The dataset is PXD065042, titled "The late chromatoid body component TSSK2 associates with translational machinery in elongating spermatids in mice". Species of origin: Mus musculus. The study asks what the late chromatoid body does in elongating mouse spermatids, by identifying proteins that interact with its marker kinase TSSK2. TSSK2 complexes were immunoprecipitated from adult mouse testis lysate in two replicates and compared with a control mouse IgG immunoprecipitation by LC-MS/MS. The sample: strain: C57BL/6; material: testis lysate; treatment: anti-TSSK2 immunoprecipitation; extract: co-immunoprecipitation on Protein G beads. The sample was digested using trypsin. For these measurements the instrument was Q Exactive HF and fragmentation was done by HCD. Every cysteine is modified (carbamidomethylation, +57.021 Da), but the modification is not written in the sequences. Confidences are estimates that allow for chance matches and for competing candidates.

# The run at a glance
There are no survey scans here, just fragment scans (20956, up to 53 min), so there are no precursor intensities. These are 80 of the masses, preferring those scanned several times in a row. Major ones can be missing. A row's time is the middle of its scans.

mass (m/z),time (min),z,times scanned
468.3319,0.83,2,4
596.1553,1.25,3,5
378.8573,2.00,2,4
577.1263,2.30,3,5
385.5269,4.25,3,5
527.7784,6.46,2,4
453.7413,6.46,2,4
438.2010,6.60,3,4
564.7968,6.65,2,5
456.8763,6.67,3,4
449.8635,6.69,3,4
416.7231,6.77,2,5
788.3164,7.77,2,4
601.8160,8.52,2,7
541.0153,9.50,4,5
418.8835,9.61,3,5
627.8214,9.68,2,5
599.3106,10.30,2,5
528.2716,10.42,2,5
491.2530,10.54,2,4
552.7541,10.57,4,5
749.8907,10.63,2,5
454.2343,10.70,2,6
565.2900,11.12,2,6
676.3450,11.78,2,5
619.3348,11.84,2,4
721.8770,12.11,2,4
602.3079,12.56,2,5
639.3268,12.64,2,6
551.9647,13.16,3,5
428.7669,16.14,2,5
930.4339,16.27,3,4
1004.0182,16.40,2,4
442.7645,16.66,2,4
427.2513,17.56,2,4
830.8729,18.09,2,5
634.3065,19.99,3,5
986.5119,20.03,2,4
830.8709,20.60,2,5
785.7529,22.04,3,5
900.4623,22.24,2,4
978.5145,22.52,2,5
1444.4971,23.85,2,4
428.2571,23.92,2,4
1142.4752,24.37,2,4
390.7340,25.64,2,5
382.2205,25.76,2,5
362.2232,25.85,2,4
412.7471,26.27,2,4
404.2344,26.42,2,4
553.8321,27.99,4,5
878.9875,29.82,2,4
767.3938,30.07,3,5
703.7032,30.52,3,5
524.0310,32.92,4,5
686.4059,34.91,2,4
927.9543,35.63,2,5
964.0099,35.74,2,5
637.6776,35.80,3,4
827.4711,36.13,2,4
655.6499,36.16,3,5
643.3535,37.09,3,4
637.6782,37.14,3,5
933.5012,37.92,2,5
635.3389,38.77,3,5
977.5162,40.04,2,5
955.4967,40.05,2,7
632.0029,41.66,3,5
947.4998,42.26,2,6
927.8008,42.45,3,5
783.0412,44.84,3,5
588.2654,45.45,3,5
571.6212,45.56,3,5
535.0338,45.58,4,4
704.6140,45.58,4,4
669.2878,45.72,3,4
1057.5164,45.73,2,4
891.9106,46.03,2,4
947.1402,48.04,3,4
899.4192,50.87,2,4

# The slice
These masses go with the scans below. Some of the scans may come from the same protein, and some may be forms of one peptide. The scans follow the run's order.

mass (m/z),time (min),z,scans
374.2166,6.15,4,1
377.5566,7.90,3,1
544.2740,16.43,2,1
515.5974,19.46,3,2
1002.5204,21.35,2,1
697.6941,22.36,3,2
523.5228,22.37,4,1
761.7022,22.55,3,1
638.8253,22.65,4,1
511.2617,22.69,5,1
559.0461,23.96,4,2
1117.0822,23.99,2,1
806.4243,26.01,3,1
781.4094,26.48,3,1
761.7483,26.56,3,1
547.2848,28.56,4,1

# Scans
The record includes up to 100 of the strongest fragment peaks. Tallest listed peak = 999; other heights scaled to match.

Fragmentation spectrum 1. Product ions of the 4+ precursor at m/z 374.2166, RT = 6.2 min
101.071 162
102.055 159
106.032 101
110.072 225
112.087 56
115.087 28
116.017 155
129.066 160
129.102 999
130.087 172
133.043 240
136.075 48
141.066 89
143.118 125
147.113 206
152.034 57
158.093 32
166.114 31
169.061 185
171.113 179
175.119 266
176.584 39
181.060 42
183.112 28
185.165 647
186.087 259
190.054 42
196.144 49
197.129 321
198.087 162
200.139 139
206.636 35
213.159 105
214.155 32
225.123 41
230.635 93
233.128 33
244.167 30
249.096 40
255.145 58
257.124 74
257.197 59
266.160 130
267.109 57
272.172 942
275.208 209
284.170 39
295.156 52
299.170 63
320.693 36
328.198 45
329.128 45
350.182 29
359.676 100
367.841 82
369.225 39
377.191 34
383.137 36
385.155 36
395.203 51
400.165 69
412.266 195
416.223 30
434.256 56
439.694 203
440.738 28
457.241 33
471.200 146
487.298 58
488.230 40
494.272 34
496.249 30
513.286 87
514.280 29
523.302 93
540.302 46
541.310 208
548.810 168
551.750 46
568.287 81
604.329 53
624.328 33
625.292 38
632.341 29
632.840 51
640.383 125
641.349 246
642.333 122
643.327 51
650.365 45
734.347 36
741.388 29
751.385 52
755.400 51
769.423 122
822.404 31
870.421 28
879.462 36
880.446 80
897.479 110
Interpreted peaks: 147.11 = y1+ +K; 275.21 = y2+ +K; 412.27 = y3+ +H; 206.64 = y3++; 541.31 = y4+ +E; 640.38 = y5+ +V; 320.69 = y5++; 769.42 = y6+ +E; 897.48 = y7+ +Q; 513.29 = y8++ +K; 548.81 = y9++ +A; 641.35 = y11++ +GQ; 213.16 = b2+ +VL; 129.10 = y1-H2O+; 130.09 = y1-NH3+; 257.20 = y2-H2O+; 523.30 = y4-H2O+; 879.46 = y7-H2O+; 880.45 = y7-NH3+; 604.33 = y10-NH3++; 632.34 = y11-H2O++; 632.84 = y11-NH3++; 185.17 = a2+; 257.12 = internal GQA; 299.17 = internal LGQ; 328.20 = internal QAK; 377.19 = internal EHK-H2O; 395.20 = internal EHK; 457.24 = internal AKQE; 494.27 = internal VEHK; 101.07 = immonium Q; 102.06 = immonium E; 110.07 = immonium H
ID: VLGQAKQEVEHKK
P(correct): 0.99
Other possibilities: none in contention
Source protein: Myosin-11 (Myh11, O08638)

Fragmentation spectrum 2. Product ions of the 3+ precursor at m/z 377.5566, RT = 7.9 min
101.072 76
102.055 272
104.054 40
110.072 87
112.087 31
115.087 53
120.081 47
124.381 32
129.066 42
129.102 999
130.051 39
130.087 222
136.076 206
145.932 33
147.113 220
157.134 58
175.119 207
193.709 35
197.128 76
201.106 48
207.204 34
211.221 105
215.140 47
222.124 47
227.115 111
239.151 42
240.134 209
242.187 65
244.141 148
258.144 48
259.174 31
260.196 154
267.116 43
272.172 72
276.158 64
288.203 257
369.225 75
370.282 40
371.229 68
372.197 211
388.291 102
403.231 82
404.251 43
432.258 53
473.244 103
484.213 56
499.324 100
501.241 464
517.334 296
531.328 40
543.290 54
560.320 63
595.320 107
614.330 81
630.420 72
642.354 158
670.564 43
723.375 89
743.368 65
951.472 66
Interpreted peaks: 147.11 = y1+ +K; 260.20 = y2+ +L; 388.29 = y3+ +K; 517.33 = y4+ +E; 259.17 = y4++; 630.42 = y5+ +L; 244.14 = b2+ +SR; 372.20 = b3+ +Q; 501.24 = b4+ +E; 614.33 = b5+ +L; 743.37 = b6+ +E; 129.10 = y1-H2O+; 130.09 = y1-NH3+; 242.19 = y2-H2O+; 370.28 = y3-H2O+; 499.32 = y4-H2O+; 371.23 = y6-H2O++; 227.12 = b2-NH3+; 484.21 = b4-NH3+; 473.24 = a4+; 101.07 = immonium Q; 102.06 = immonium E; 112.09 = immonium R-NH3
ID: SRQELEKLK
P(correct): 0.99
Other possibilities: none in contention
Source protein: Myosin-11 (Myh11, O08638)

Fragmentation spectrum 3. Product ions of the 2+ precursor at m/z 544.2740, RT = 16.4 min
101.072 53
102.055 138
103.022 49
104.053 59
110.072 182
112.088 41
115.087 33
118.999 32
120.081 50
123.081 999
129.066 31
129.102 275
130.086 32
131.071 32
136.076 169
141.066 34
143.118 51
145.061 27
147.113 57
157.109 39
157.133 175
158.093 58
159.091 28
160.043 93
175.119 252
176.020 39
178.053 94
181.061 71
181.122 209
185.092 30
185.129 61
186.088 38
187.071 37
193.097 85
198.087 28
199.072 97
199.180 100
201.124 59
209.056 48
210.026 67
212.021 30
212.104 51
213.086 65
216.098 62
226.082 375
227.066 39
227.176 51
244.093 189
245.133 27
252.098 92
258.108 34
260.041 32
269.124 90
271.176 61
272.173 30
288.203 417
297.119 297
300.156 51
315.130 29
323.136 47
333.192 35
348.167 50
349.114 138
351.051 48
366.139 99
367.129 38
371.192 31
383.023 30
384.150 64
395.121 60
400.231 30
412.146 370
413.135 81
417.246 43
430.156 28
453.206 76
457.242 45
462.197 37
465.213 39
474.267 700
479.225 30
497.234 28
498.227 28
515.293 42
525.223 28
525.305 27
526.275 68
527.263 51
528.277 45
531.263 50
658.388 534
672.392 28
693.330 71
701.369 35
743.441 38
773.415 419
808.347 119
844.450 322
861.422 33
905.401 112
Interpreted peaks: 175.12 = y1+ +R; 288.20 = y2+ +L; 417.25 = y3+ +E; 474.27 = y4+ +G; 658.39 = y6+ +LA; 773.42 = y7+ +D; 844.45 = y8+ +A; 244.09 = b2+ +EN; 315.13 = b3+ +A; 430.16 = b4+ +D; 157.11 = y1-H2O+; 158.09 = y1-NH3+; 271.18 = y2-NH3+; 457.24 = y4-NH3+; 528.28 = y5-NH3+; 226.08 = b2-H2O+; 227.07 = b2-NH3+; 297.12 = b3-H2O+; 412.15 = b4-H2O+; 413.14 = b4-NH3+; 102.06 = a1+; 216.10 = a2+; 101.07 = internal AG-CO; 129.07 = internal AG; 157.13 = internal LA-CO; 185.13 = internal LA; 186.09 = internal NA; 187.07 = internal AD; 258.11 = internal AGE; 300.16 = internal ADL; 371.19 = internal ADLA; 112.09 = immonium R-NH3
ID: ENADLAGELR
P(correct): 0.99
Other possibilities: none in contention
Source protein: Myosin-11 (Myh11, O08638)

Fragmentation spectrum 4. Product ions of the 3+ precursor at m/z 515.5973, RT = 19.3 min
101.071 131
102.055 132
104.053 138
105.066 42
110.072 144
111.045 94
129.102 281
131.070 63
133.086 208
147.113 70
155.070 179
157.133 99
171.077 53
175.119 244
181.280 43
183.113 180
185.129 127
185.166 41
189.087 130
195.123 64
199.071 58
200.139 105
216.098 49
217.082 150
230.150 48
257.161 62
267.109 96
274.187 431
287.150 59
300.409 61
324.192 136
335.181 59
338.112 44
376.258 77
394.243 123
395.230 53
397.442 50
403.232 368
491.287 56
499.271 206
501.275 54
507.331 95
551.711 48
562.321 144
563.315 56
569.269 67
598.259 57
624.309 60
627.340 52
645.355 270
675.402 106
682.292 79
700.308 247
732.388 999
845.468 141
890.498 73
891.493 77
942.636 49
Interpreted peaks: 175.12 = y1+ +R; 274.19 = y2+ +V; 403.23 = y3+ +E; 645.36 = y5+ +EL; 732.39 = y6+ +S; 845.47 = y7+ +I; 569.27 = b5+; 700.31 = b6+ +M; 257.16 = y2-NH3+; 627.34 = y5-H2O+; 335.18 = b3-H2O+; 682.29 = b6-H2O+; 189.09 = internal ES-CO; 199.07 = internal ES-H2O; 217.08 = internal ES; 267.11 = internal HE; 102.06 = immonium E; 104.05 = immonium M; 110.07 = immonium H
ID: SKHESMISELEVR
P(correct): 0.98
Other possibilities: none in contention
Source protein: Myosin-11 (Myh11, O08638)

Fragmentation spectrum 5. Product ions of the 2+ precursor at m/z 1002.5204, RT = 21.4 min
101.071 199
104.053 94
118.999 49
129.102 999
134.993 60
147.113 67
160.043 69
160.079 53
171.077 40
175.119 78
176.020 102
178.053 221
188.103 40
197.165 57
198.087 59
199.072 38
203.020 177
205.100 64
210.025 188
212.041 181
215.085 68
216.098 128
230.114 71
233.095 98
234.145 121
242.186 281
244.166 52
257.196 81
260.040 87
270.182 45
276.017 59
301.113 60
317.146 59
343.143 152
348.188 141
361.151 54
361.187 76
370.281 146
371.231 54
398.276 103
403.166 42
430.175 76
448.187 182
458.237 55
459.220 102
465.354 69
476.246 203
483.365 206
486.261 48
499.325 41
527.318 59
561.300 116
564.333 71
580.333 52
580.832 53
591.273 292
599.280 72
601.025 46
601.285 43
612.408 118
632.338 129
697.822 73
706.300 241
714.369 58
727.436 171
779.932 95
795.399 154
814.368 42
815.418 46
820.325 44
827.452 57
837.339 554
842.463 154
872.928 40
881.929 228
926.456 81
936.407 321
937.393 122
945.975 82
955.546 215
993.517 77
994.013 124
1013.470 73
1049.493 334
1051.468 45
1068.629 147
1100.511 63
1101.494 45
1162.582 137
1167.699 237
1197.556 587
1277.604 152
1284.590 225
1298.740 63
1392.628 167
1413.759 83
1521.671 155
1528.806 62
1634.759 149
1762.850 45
Interpreted peaks: 147.11 = y1+ +K; 234.15 = y2+ +S; 348.19 = y3+ +N; 476.25 = y4+ +Q; 591.27 = y5+ +D; 706.30 = y6+ +D; 837.34 = y7+ +M; 936.41 = y8+ +V; 1049.49 = y9+ +L; 1162.58 = y10+ +I; 1277.60 = y11+ +D; 1392.63 = y12+ +D; 1521.67 = y13+ +E; 1634.76 = y14+ +L; 1762.85 = y15+ +K; 881.93 = y15++; 945.98 = y16++ +K; 242.19 = b2+ +IK; 370.28 = b3+ +K; 483.37 = b4+ +L; 612.41 = b5+ +E; 727.44 = b6+ +D; 842.46 = b7+ +D; 955.55 = b8+ +I; 1068.63 = b9+ +L; 1167.70 = b10+ +V; 1298.74 = b11+ +M; 1413.76 = b12+ +D; 129.10 = y1-H2O+; 458.24 = y4-H2O+; 459.22 = y4-NH3+; 872.93 = y15-H2O++; 465.35 = b4-H2O+; 993.52 = precursor-H2O++; 994.01 = precursor-NH3++; 257.20 = internal KK; 371.23 = internal KLE; 499.33 = internal KKLE; 101.07 = immonium Q; 104.05 = immonium M
ID: IKKLEDDILVMDDQNSK
P(correct): 0.99
Other possibilities: none in contention
Source protein: Myosin-11 (Myh11, O08638)

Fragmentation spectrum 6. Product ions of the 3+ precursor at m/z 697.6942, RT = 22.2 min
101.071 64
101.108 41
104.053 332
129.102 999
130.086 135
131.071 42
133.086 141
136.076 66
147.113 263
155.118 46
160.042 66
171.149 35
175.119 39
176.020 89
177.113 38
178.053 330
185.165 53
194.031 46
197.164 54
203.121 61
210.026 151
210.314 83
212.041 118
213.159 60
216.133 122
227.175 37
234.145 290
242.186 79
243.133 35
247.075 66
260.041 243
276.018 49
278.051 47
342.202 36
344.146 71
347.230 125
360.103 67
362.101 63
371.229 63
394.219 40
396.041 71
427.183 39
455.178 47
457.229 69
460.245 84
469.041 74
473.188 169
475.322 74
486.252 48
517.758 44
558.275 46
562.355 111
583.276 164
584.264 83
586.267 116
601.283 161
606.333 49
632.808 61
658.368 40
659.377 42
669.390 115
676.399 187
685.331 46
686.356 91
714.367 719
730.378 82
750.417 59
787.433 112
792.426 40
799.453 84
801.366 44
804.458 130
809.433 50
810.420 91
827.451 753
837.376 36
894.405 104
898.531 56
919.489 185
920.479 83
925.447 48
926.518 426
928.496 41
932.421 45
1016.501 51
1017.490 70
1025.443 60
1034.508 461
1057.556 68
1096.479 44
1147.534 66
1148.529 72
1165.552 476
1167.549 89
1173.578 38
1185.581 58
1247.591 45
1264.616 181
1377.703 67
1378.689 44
Interpreted peaks: 147.11 = y1+ +K; 234.15 = y2+ +S; 347.23 = y3+ +L; 475.32 = y4+ +K; 562.36 = y5+ +S; 676.40 = y6+ +N; 804.46 = y7+ +Q; 919.49 = y8+ +D; 460.25 = y8++; 1034.51 = y9+ +D; 517.76 = y9++; 1165.55 = y10+ +M; 583.28 = y10++; 1264.62 = y11+ +V; 632.81 = y11++; 1377.70 = y12+ +L; 925.45 = y16++; 242.19 = b2+ +KL; 371.23 = b3+ +E; 486.25 = b4+ +D; 601.28 = b5+ +D; 714.37 = b6+ +I; 827.45 = b7+ +L; 926.52 = b8+ +V; 1057.56 = b9+ +M; 129.10 = y1-H2O+; 130.09 = y1-NH3+; 216.13 = y2-H2O+; 659.38 = y6-NH3+; 787.43 = y7-NH3+; 394.22 = y7-NH3++; 1016.50 = y9-H2O+; 1017.49 = y9-NH3+; 1147.53 = y10-H2O+; 1148.53 = y10-NH3+; 1247.59 = y11-NH3+; 177.11 = b3-H2O++; 809.43 = b7-H2O+; 810.42 = b7-NH3+; 101.11 = a1+; 799.45 = a7+; 185.17 = internal LV-CO; 213.16 = internal LV; 227.18 = internal IL; 243.13 = internal LE; 247.08 = internal MD; 342.20 = internal DIL; 344.15 = internal DDI; 360.10 = internal EDD; 362.10 = internal MDD; 457.23 = internal DDIL; 473.19 = internal LEDD; 101.07 = immonium Q; 104.05 = immonium M
ID: KLEDDILVMDDQNSKLSK
P(correct): 0.99
Other possibilities: none in contention
Source protein: Myosin-11 (Myh11, O08638)

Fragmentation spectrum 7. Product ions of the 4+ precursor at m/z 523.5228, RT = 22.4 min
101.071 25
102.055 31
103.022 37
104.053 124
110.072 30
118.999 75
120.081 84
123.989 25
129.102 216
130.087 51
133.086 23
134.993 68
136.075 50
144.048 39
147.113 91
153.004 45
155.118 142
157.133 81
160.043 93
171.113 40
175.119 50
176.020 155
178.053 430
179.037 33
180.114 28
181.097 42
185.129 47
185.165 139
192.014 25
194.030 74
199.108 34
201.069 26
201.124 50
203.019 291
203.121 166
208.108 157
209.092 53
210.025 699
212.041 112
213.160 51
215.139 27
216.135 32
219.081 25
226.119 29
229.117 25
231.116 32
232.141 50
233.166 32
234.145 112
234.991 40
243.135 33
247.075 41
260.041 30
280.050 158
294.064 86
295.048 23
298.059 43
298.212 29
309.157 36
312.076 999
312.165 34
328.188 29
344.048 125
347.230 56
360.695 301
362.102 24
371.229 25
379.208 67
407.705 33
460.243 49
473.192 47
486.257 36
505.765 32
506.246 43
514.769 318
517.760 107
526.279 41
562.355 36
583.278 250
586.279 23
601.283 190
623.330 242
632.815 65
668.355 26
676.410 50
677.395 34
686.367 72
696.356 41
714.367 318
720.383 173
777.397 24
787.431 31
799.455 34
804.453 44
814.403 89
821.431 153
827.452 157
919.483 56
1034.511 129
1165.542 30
The same neutral mass as scan 6, in a different charge state and at about the same time. Recurring here: scan 6's y7+, y8+, y8++, y9+, y9++, y10+, y10++ and y11++.
Interpreted peaks: 147.11 = y1+ +K; 234.15 = y2+ +S; 347.23 = y3+ +L; 562.36 = y5+ +SK; 804.45 = y7+ +QN; 919.48 = y8+ +D; 460.24 = y8++; 1034.51 = y9+ +D; 517.76 = y9++; 1165.54 = y10+ +M; 583.28 = y10++; 632.82 = y11++ +V; 371.23 = b3+ +KLE; 486.26 = b4+ +D; 601.28 = b5+ +D; 714.37 = b6+ +I; 827.45 = b7+ +L; 129.10 = y1-H2O+; 130.09 = y1-NH3+; 216.14 = y2-H2O+; 787.43 = y7-NH3+; 696.36 = b6-H2O+; 686.37 = a6+; 799.46 = a7+; 362.10 = internal MDD; 101.07 = immonium Q; 102.06 = immonium E; 104.05 = immonium M
ID: KLEDDILVMDDQNSKLSK
P(correct): 0.99
Other possibilities: none in contention
Source protein: Myosin-11 (Myh11, O08638)

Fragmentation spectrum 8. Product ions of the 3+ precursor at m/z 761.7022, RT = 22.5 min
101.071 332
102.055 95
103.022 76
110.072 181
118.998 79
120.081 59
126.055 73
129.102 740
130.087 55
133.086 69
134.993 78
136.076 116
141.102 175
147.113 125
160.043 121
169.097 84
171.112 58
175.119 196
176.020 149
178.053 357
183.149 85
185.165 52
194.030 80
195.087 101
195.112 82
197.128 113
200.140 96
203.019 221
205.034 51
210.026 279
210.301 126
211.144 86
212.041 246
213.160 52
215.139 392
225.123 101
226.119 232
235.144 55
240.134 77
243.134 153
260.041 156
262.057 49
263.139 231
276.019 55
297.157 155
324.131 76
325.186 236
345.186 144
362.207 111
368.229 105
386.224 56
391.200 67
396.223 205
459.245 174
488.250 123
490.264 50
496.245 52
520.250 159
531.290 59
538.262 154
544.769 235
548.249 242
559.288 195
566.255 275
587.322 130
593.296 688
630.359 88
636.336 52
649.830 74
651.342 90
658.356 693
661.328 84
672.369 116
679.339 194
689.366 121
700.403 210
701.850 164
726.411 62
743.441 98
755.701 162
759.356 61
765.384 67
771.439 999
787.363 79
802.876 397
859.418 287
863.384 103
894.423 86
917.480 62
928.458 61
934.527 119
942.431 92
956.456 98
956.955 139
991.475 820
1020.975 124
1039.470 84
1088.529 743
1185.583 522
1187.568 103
Interpreted peaks: 175.12 = y1+ +R; 689.37 = y6+; 345.19 = y6++; 917.48 = y8+ +LD; 459.25 = y8++; 701.85 = y12++; 759.36 = y13++ +D; 802.88 = y14++ +S; 859.42 = y15++ +I; 956.46 = y17++ +GH; 1020.98 = y18++ +E; 243.13 = b2+ +EL; 566.26 = b5+ +EGH; 679.34 = b6+ +I; 787.36 = y7-NH3+; 225.12 = b2-H2O+; 548.25 = b5-H2O+; 661.33 = b6-H2O+; 863.38 = b8-H2O+; 102.06 = a1+; 215.14 = a2+; 538.26 = a5+; 651.34 = a6+; 755.70 = precursor-H2O+++; 324.13 = internal EGH; 101.07 = immonium Q; 110.07 = immonium H; 956.96 = y17++ isotope
ID: ELEGHISDLQEDLDSERAAR
P(correct): 0.90
Other possibilities: none in contention
Source protein: Myosin-11 (Myh11, O08638)

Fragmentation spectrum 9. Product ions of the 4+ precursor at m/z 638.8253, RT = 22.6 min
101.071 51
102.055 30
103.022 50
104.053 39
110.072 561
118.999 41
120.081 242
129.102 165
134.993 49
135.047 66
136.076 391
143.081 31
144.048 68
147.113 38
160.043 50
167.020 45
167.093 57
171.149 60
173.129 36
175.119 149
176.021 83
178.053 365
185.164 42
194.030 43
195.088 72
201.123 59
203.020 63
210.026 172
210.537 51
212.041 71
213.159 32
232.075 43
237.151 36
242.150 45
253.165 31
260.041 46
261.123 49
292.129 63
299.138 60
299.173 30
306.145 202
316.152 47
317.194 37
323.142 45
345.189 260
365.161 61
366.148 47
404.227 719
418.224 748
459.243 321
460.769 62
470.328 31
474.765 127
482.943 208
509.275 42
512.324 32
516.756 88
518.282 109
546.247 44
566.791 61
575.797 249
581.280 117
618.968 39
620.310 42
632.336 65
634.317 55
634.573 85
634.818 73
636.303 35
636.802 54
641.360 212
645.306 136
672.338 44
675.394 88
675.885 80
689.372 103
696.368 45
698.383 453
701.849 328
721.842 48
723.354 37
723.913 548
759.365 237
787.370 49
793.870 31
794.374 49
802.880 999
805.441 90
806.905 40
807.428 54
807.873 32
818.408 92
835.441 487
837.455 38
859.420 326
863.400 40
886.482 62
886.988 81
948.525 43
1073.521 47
Compared with scan 8, this peptide measures about 269.19 Da heavier. The peaks in common include that scan's y1+, y6+, y6++, y8++, y12++, y13++, y14++ and y15++. Moved by the same mass: scan 8's b2+ to 512.32 (b4+ here), b5+ to 835.44 (b7+ here), b6+ to 948.53 (b8+ here).
Interpreted peaks: 175.12 = y1+ +R; 317.19 = y3+ +AA; 237.15 = y4++ +R; 689.37 = y6+ +SE; 345.19 = y6++; 459.24 = y8++ +LD; 516.76 = y9++ +D; 581.28 = y10++ +E; 645.31 = y11++ +Q; 701.85 = y12++ +L; 759.37 = y13++ +D; 802.88 = y14++ +S; 859.42 = y15++ +I; 618.97 = y16+++ +H; 512.32 = b4+; 641.36 = b5+ +E; 698.38 = b6+ +G; 835.44 = b7+ +H; 418.22 = b7++; 948.53 = b8+ +I; 474.77 = b8++; 518.28 = b9++ +S; 575.80 = b10++ +D; 632.34 = b11++ +L; 696.37 = b12++ +Q; 818.41 = b14++ +ED; 672.34 = y6-NH3+; 787.37 = y7-NH3+; 636.30 = y11-H2O++; 636.80 = y11-NH3++; 793.87 = y14-H2O++; 794.37 = y14-NH3++; 253.17 = b2-NH3+; 509.28 = b9-H2O++; 566.79 = b10-H2O++; 634.32 = precursor-H2O++++; 634.57 = precursor-NH3++++; 143.08 = internal AA; 167.09 = internal GH-CO; 173.13 = internal IS-CO; 195.09 = internal GH; 201.12 = internal IS; 242.15 = internal LQ; 316.15 = internal ISD; 101.07 = immonium Q; 102.06 = immonium E; 110.07 = immonium H; 634.82 = precursor-NH3++++ isotope
ID: IRELEGHISDLQEDLDSERAAR
P(correct): 0.99
Other possibilities: none in contention
Source protein: Myosin-11 (Myh11, O08638)

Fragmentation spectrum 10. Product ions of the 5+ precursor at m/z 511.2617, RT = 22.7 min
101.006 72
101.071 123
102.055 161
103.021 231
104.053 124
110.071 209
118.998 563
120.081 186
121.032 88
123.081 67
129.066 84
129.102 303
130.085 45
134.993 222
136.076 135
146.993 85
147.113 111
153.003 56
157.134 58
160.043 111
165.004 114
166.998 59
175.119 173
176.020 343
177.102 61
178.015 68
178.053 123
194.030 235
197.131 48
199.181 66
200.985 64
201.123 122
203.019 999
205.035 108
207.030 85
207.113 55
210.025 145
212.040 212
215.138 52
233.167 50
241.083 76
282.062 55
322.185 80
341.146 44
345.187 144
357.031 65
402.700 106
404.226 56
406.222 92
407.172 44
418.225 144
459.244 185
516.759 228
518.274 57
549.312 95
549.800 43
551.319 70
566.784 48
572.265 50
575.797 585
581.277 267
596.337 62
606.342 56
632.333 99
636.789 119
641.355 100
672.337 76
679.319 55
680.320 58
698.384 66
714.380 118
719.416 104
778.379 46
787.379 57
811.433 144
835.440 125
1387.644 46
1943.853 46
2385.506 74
Same neutral mass as scan 9, at another charge and at about the same time. The peaks in common include that scan's b9++, b10++, b11++, y1+, y6++, y8++, y9++ and y10++.
Interpreted peaks: 175.12 = y1+ +R; 345.19 = y6++; 402.70 = y7++ +D; 459.24 = y8++ +L; 516.76 = y9++ +D; 581.28 = y10++ +E; 641.36 = b5+; 698.38 = b6+ +G; 835.44 = b7+ +H; 418.23 = b7++; 518.27 = b9++ +IS; 575.80 = b10++ +D; 632.33 = b11++ +L; 672.34 = y6-NH3+; 787.38 = y7-NH3+; 572.27 = y10-H2O++; 636.79 = y11-NH3++; 566.78 = b10-H2O++; 101.07 = immonium Q; 102.06 = immonium E; 110.07 = immonium H
ID: IRELEGHISDLQEDLDSERAAR
P(correct): 0.99
Other possibilities: none in contention
Source protein: Myosin-11 (Myh11, O08638)

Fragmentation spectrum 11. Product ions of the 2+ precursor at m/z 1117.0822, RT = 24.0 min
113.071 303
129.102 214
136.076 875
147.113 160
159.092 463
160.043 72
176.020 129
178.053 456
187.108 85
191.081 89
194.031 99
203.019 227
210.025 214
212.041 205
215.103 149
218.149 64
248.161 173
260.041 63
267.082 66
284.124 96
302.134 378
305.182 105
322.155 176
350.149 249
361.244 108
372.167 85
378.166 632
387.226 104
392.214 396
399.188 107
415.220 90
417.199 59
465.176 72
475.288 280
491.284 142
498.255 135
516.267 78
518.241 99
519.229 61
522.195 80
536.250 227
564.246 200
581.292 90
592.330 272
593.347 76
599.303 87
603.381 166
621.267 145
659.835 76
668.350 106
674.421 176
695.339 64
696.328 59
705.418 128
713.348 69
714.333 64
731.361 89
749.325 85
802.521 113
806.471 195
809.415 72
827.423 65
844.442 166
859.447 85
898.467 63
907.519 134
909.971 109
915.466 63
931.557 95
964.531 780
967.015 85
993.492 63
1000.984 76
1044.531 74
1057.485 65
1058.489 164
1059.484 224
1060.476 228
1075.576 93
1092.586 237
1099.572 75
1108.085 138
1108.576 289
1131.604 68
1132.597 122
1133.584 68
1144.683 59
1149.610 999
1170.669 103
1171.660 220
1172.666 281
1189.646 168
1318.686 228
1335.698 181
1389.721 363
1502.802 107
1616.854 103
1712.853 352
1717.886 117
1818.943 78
Interpreted peaks: 147.11 = y1+ +K; 248.16 = y2+ +T; 361.24 = y3+ +L; 475.29 = y4+ +N; 603.38 = y5+ +K; 674.42 = y6+ +A; 802.52 = y7+ +K; 931.56 = y8+ +E; 1189.65 = y10+ +EE; 1318.69 = y11+ +E; 659.84 = y11++; 1389.72 = y12+ +A; 1502.80 = y13+ +L; 1616.85 = y14+ +N; 1717.89 = y15+ +T; 859.45 = y15++; 1818.94 = y16+ +T; 909.97 = y16++; 187.11 = b2+ +VS; 302.13 = b3+ +D; 415.22 = b4+ +L; 516.27 = b5+ +T; 731.36 = b7+ +TN; 844.44 = b8+ +L; 915.47 = b9+ +A; 1044.53 = b10+ +E; 993.49 = b18++; 129.10 = y1-H2O+; 284.12 = b3-H2O+; 498.26 = b5-H2O+; 599.30 = b6-H2O+; 713.35 = b7-H2O+; 714.33 = b7-NH3+; 827.42 = b8-NH3+; 898.47 = b9-NH3+; 387.23 = a4+; 1108.09 = precursor-H2O++; 1108.58 = precursor-NH3++; 417.20 = internal SDLT
ID: VSDLTTNLAEEEEKAKNLTK
P(correct): 0.99
Other possibilities: none in contention
Source protein: Myosin-11 (Myh11, O08638)

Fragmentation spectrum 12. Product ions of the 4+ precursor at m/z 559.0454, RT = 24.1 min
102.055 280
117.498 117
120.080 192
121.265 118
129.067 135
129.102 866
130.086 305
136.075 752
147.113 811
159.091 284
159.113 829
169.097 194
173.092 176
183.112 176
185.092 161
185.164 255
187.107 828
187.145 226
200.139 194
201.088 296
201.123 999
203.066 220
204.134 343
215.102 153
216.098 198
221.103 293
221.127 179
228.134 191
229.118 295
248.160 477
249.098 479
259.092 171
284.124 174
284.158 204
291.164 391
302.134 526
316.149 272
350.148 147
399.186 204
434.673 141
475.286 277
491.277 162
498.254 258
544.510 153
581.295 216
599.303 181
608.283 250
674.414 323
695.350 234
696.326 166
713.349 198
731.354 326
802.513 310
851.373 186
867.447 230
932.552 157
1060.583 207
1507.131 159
The same neutral mass as scan 11, at another charge and at about the same time. The peaks in common include that scan's b2+, b3+, b7+, y1+, y2+, y4+, y6+ and y7+.
Interpreted peaks: 147.11 = y1+ +K; 248.16 = y2+ +T; 475.29 = y4+ +NL; 674.41 = y6+ +AK; 802.51 = y7+ +K; 187.11 = b2+ +VS; 302.13 = b3+ +D; 731.35 = b7+; 129.10 = y1-H2O+; 130.09 = y1-NH3+; 169.10 = b2-H2O+; 284.12 = b3-H2O+; 498.25 = b5-H2O+; 599.30 = b6-H2O+; 713.35 = b7-H2O+; 159.11 = a2+; 316.15 = internal SDL; 102.06 = immonium E
ID: VSDLTTNLAEEEEKAKNLTK
P(correct): 0.90
Other possibilities: none in contention
Source protein: Myosin-11 (Myh11, O08638)

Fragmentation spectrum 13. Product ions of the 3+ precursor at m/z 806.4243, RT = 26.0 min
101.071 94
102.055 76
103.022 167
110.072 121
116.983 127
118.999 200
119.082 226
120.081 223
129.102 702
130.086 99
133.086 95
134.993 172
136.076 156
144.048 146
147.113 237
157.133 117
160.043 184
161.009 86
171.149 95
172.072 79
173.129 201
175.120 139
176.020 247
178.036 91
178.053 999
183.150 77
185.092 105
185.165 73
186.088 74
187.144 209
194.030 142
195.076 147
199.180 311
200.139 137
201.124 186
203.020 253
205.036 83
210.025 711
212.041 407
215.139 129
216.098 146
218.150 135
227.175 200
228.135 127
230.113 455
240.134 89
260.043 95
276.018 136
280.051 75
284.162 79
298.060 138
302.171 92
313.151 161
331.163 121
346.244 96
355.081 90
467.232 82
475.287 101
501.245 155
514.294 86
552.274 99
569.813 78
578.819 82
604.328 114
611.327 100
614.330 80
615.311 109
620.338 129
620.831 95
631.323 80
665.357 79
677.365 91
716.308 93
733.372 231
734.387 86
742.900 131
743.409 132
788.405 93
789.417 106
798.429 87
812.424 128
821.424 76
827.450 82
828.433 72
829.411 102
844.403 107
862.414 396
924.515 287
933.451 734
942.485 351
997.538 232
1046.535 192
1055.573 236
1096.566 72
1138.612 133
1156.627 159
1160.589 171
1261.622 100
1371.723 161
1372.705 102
Interpreted peaks: 147.11 = y1+ +K; 218.15 = y2+ +A; 346.24 = y3+ +K; 475.29 = y4+ +E; 604.33 = y5+ +E; 733.37 = y6+ +E; 862.41 = y7+ +E; 933.45 = y8+ +A; 467.23 = y8++; 1046.54 = y9+ +L; 1160.59 = y10+ +N; 1261.62 = y11+ +T; 631.32 = y11++; 227.18 = b2+ +LL; 942.49 = b8+; 1055.57 = b9+ +L; 1156.63 = b10+ +T; 578.82 = b10++; 742.90 = b13++ +TNL; 129.10 = y1-H2O+; 130.09 = y1-NH3+; 200.14 = y2-H2O+; 201.12 = y2-NH3+; 844.40 = y7-H2O+; 1138.61 = b10-H2O+; 569.81 = b10-H2O++; 620.34 = b11-H2O++; 734.39 = b13-NH3++; 199.18 = a2+; 102.06 = immonium E
ID: LLEERVSDLTTNLAEEEEKAK
P(correct): 0.99
Other possibilities: none in contention
Source protein: Myosin-11 (Myh11, O08638)

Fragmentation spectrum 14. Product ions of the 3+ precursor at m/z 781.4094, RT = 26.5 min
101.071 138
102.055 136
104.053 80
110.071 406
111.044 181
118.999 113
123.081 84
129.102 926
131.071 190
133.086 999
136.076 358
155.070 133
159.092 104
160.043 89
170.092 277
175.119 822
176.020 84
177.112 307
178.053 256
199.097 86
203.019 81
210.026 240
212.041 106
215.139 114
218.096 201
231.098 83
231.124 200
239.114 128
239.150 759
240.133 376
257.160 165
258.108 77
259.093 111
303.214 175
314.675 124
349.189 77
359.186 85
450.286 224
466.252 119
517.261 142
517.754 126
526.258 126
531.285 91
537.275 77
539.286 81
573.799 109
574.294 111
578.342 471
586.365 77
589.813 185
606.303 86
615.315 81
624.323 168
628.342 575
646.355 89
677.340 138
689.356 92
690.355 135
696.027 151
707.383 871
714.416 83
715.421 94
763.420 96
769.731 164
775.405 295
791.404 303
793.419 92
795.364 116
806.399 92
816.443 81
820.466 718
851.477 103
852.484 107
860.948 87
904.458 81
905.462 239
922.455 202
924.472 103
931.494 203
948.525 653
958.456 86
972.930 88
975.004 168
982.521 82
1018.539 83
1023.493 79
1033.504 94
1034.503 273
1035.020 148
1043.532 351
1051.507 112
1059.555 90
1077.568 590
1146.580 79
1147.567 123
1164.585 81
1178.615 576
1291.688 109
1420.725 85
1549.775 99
Interpreted peaks: 175.12 = y1+ +R; 303.21 = y2+ +K; 450.29 = y3+ +F; 578.34 = y4+ +Q; 707.38 = y5+ +E; 820.47 = y6+ +L; 948.53 = y7+ +Q; 1077.57 = y8+ +E; 539.29 = y8++; 1178.62 = y9+ +T; 589.81 = y9++; 1291.69 = y10+ +L; 646.36 = y10++; 1420.73 = y11+ +E; 1549.78 = y12+ +E; 775.41 = y12++; 924.47 = y15++ +QAV; 975.00 = y16++ +T; 1043.53 = y17++ +H; 696.03 = y17+++; 257.16 = b2+ +QK; 793.42 = b7+; 1051.51 = b9+ +EE; 526.26 = b9++; 1164.59 = b10+ +L; 690.36 = y5-NH3+; 931.49 = y7-NH3+; 466.25 = y7-NH3++; 1059.56 = y8-H2O+; 1035.02 = y17-NH3++; 239.15 = b2-H2O+; 240.13 = b2-NH3+; 606.30 = b5-NH3+; 677.34 = b6-NH3+; 904.46 = b8-H2O+; 1033.50 = b9-H2O+; 1034.50 = b9-NH3+; 517.26 = b9-H2O++; 517.75 = b9-NH3++; 1146.58 = b10-H2O+; 1147.57 = b10-NH3+; 573.80 = b10-H2O++; 574.29 = b10-NH3++; 624.32 = b11-H2O++; 101.07 = a1+; 215.14 = internal LT; 231.10 = internal TE; 239.11 = internal HT; 258.11 = internal EQ; 259.09 = internal EE; 102.06 = immonium E; 110.07 = immonium H
ID: QKHTQAVEELTEQLEQFKR
P(correct): 0.99
Other possibilities: none in contention
Source protein: Myosin-11 (Myh11, O08638)

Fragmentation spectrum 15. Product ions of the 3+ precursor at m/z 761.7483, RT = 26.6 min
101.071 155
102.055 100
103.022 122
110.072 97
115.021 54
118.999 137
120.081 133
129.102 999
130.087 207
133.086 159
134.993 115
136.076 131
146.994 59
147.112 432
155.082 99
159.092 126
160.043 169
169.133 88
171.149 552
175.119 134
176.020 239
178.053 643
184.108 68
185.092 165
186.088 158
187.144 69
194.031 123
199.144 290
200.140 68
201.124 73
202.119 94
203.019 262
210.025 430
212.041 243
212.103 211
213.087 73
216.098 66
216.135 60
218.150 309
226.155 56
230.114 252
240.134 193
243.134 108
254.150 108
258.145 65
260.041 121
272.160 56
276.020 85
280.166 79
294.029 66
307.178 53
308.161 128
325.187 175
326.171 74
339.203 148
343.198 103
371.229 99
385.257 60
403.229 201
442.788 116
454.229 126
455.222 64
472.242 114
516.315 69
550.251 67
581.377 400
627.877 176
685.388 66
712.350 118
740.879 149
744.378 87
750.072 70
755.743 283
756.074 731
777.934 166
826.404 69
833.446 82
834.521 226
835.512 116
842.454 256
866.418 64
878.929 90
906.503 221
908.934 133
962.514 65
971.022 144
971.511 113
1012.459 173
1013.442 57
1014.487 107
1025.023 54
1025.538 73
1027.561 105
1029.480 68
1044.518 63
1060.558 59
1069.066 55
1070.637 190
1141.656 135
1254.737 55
Interpreted peaks: 147.11 = y1+ +K; 218.15 = y2+ +A; 403.23 = y4+ +GQ; 202.12 = y4++; 516.32 = y5+ +L; 442.79 = y8++ +LRV; 1070.64 = y10+ +GE; 1141.66 = y11+ +A; 1254.74 = y12+ +L; 627.88 = y12++; 685.39 = y13++ +D; 777.93 = y15++ +NA; 842.45 = y16++ +E; 906.50 = y17++ +K; 971.02 = y18++ +E; 1027.56 = y19++ +L; 230.11 = b2+ +QT; 343.20 = b3+ +L; 472.24 = b4+ +E; 1029.48 = b9+; 1069.07 = b20++; 129.10 = y1-H2O+; 130.09 = y1-NH3+; 200.14 = y2-H2O+; 201.12 = y2-NH3+; 833.45 = y16-H2O++; 962.51 = y18-NH3++; 212.10 = b2-H2O+; 213.09 = b2-NH3+; 325.19 = b3-H2O+; 326.17 = b3-NH3+; 454.23 = b4-H2O+; 712.35 = b6-NH3+; 826.40 = b7-NH3+; 1012.46 = b9-NH3+; 1025.02 = b19-NH3++; 1060.56 = b20-NH3++; 101.07 = a1+; 755.74 = precursor-H2O+++; 756.07 = precursor-NH3+++; 371.23 = internal LEK; 102.06 = immonium E
ID: QTLEKENADLAGELRVLGQAK
P(correct): 0.99
Other possibilities: none in contention
Source protein: Myosin-11 (Myh11, O08638)

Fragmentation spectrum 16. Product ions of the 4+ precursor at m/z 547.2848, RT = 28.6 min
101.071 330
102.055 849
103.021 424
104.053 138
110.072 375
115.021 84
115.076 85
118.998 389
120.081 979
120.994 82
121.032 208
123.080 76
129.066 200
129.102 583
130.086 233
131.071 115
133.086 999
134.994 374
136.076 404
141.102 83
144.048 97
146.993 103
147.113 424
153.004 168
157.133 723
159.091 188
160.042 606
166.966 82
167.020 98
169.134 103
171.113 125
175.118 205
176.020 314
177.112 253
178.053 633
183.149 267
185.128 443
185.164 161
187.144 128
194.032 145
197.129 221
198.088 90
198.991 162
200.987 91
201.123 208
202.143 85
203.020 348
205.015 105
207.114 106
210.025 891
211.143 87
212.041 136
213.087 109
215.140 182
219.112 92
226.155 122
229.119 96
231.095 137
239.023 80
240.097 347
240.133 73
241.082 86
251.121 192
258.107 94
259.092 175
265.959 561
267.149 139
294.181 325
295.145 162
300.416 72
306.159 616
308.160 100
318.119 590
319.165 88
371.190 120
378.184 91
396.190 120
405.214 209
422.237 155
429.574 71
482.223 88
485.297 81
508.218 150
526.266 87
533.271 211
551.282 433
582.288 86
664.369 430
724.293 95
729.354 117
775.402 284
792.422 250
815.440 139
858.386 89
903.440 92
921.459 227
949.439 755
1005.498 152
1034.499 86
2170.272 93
Compared with scan 14, this peptide measures about 156.10 Da lighter. Shared peaks include that scan's b9++. Shifted by that mass: that scan's y2+ to 147.11 (y1+ here), y3+ to 294.18 (y2+ here), y4+ to 422.24 (y3+ here), y5+ to 551.28 (y4+ here), y6+ to 664.37 (y5+ here).
Interpreted peaks: 147.11 = y1+ +K; 294.18 = y2+ +F; 422.24 = y3+ +Q; 551.28 = y4+ +E; 664.37 = y5+ +L; 792.42 = y6+ +Q; 921.46 = y7+ +E; 308.16 = b8+++; 526.27 = b9++ +E; 129.10 = y1-H2O+; 130.09 = y1-NH3+; 405.21 = y3-NH3+; 533.27 = y4-H2O+; 775.40 = y6-NH3+; 903.44 = y7-H2O+; 1005.50 = y8-NH3+; 240.13 = b2-NH3+; 120.08 = b2-H2O++; 1034.50 = b9-NH3+; 101.07 = a1+; 371.19 = internal EQL; 102.06 = immonium E; 110.07 = immonium H
ID: QKHTQAVEELTEQLEQFK
P(correct): 0.99
Other possibilities: none in contention
Source protein: Myosin-11 (Myh11, O08638)

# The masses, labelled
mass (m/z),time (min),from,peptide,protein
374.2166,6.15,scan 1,VLGQAKQEVEHKK,Myh11
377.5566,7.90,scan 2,SRQELEKLK,Myh11
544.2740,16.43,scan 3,ENADLAGELR,Myh11
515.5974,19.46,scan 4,SKHESMISELEVR,Myh11
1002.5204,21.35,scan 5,IKKLEDDILVMDDQNSK,Myh11
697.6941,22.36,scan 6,KLEDDILVMDDQNSKLSK,Myh11
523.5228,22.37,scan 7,KLEDDILVMDDQNSKLSK,Myh11
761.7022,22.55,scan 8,ELEGHISDLQEDLDSERAAR,Myh11
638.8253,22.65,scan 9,IRELEGHISDLQEDLDSERAAR,Myh11
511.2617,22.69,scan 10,IRELEGHISDLQEDLDSERAAR,Myh11
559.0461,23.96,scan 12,VSDLTTNLAEEEEKAKNLTK,Myh11
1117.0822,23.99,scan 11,VSDLTTNLAEEEEKAKNLTK,Myh11
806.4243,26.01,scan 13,LLEERVSDLTTNLAEEEEKAK,Myh11
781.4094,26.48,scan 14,QKHTQAVEELTEQLEQFKR,Myh11
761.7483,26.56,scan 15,QTLEKENADLAGELRVLGQAK,Myh11
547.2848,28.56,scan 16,QKHTQAVEELTEQLEQFK,Myh11

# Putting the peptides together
- Scans 1, 2, 3, 4, 5, 6, 7, 8, 9, 10, 11, 12, 13, 14, 15 and 16: 13 peptides of Myosin-11 (Myh11, O08638). These scans cover residues 980-999, 1003-1027, 1030-1042, 1049-1057, 1113-1134, 1199-1217 and 1227-1254 of its 1972 residues.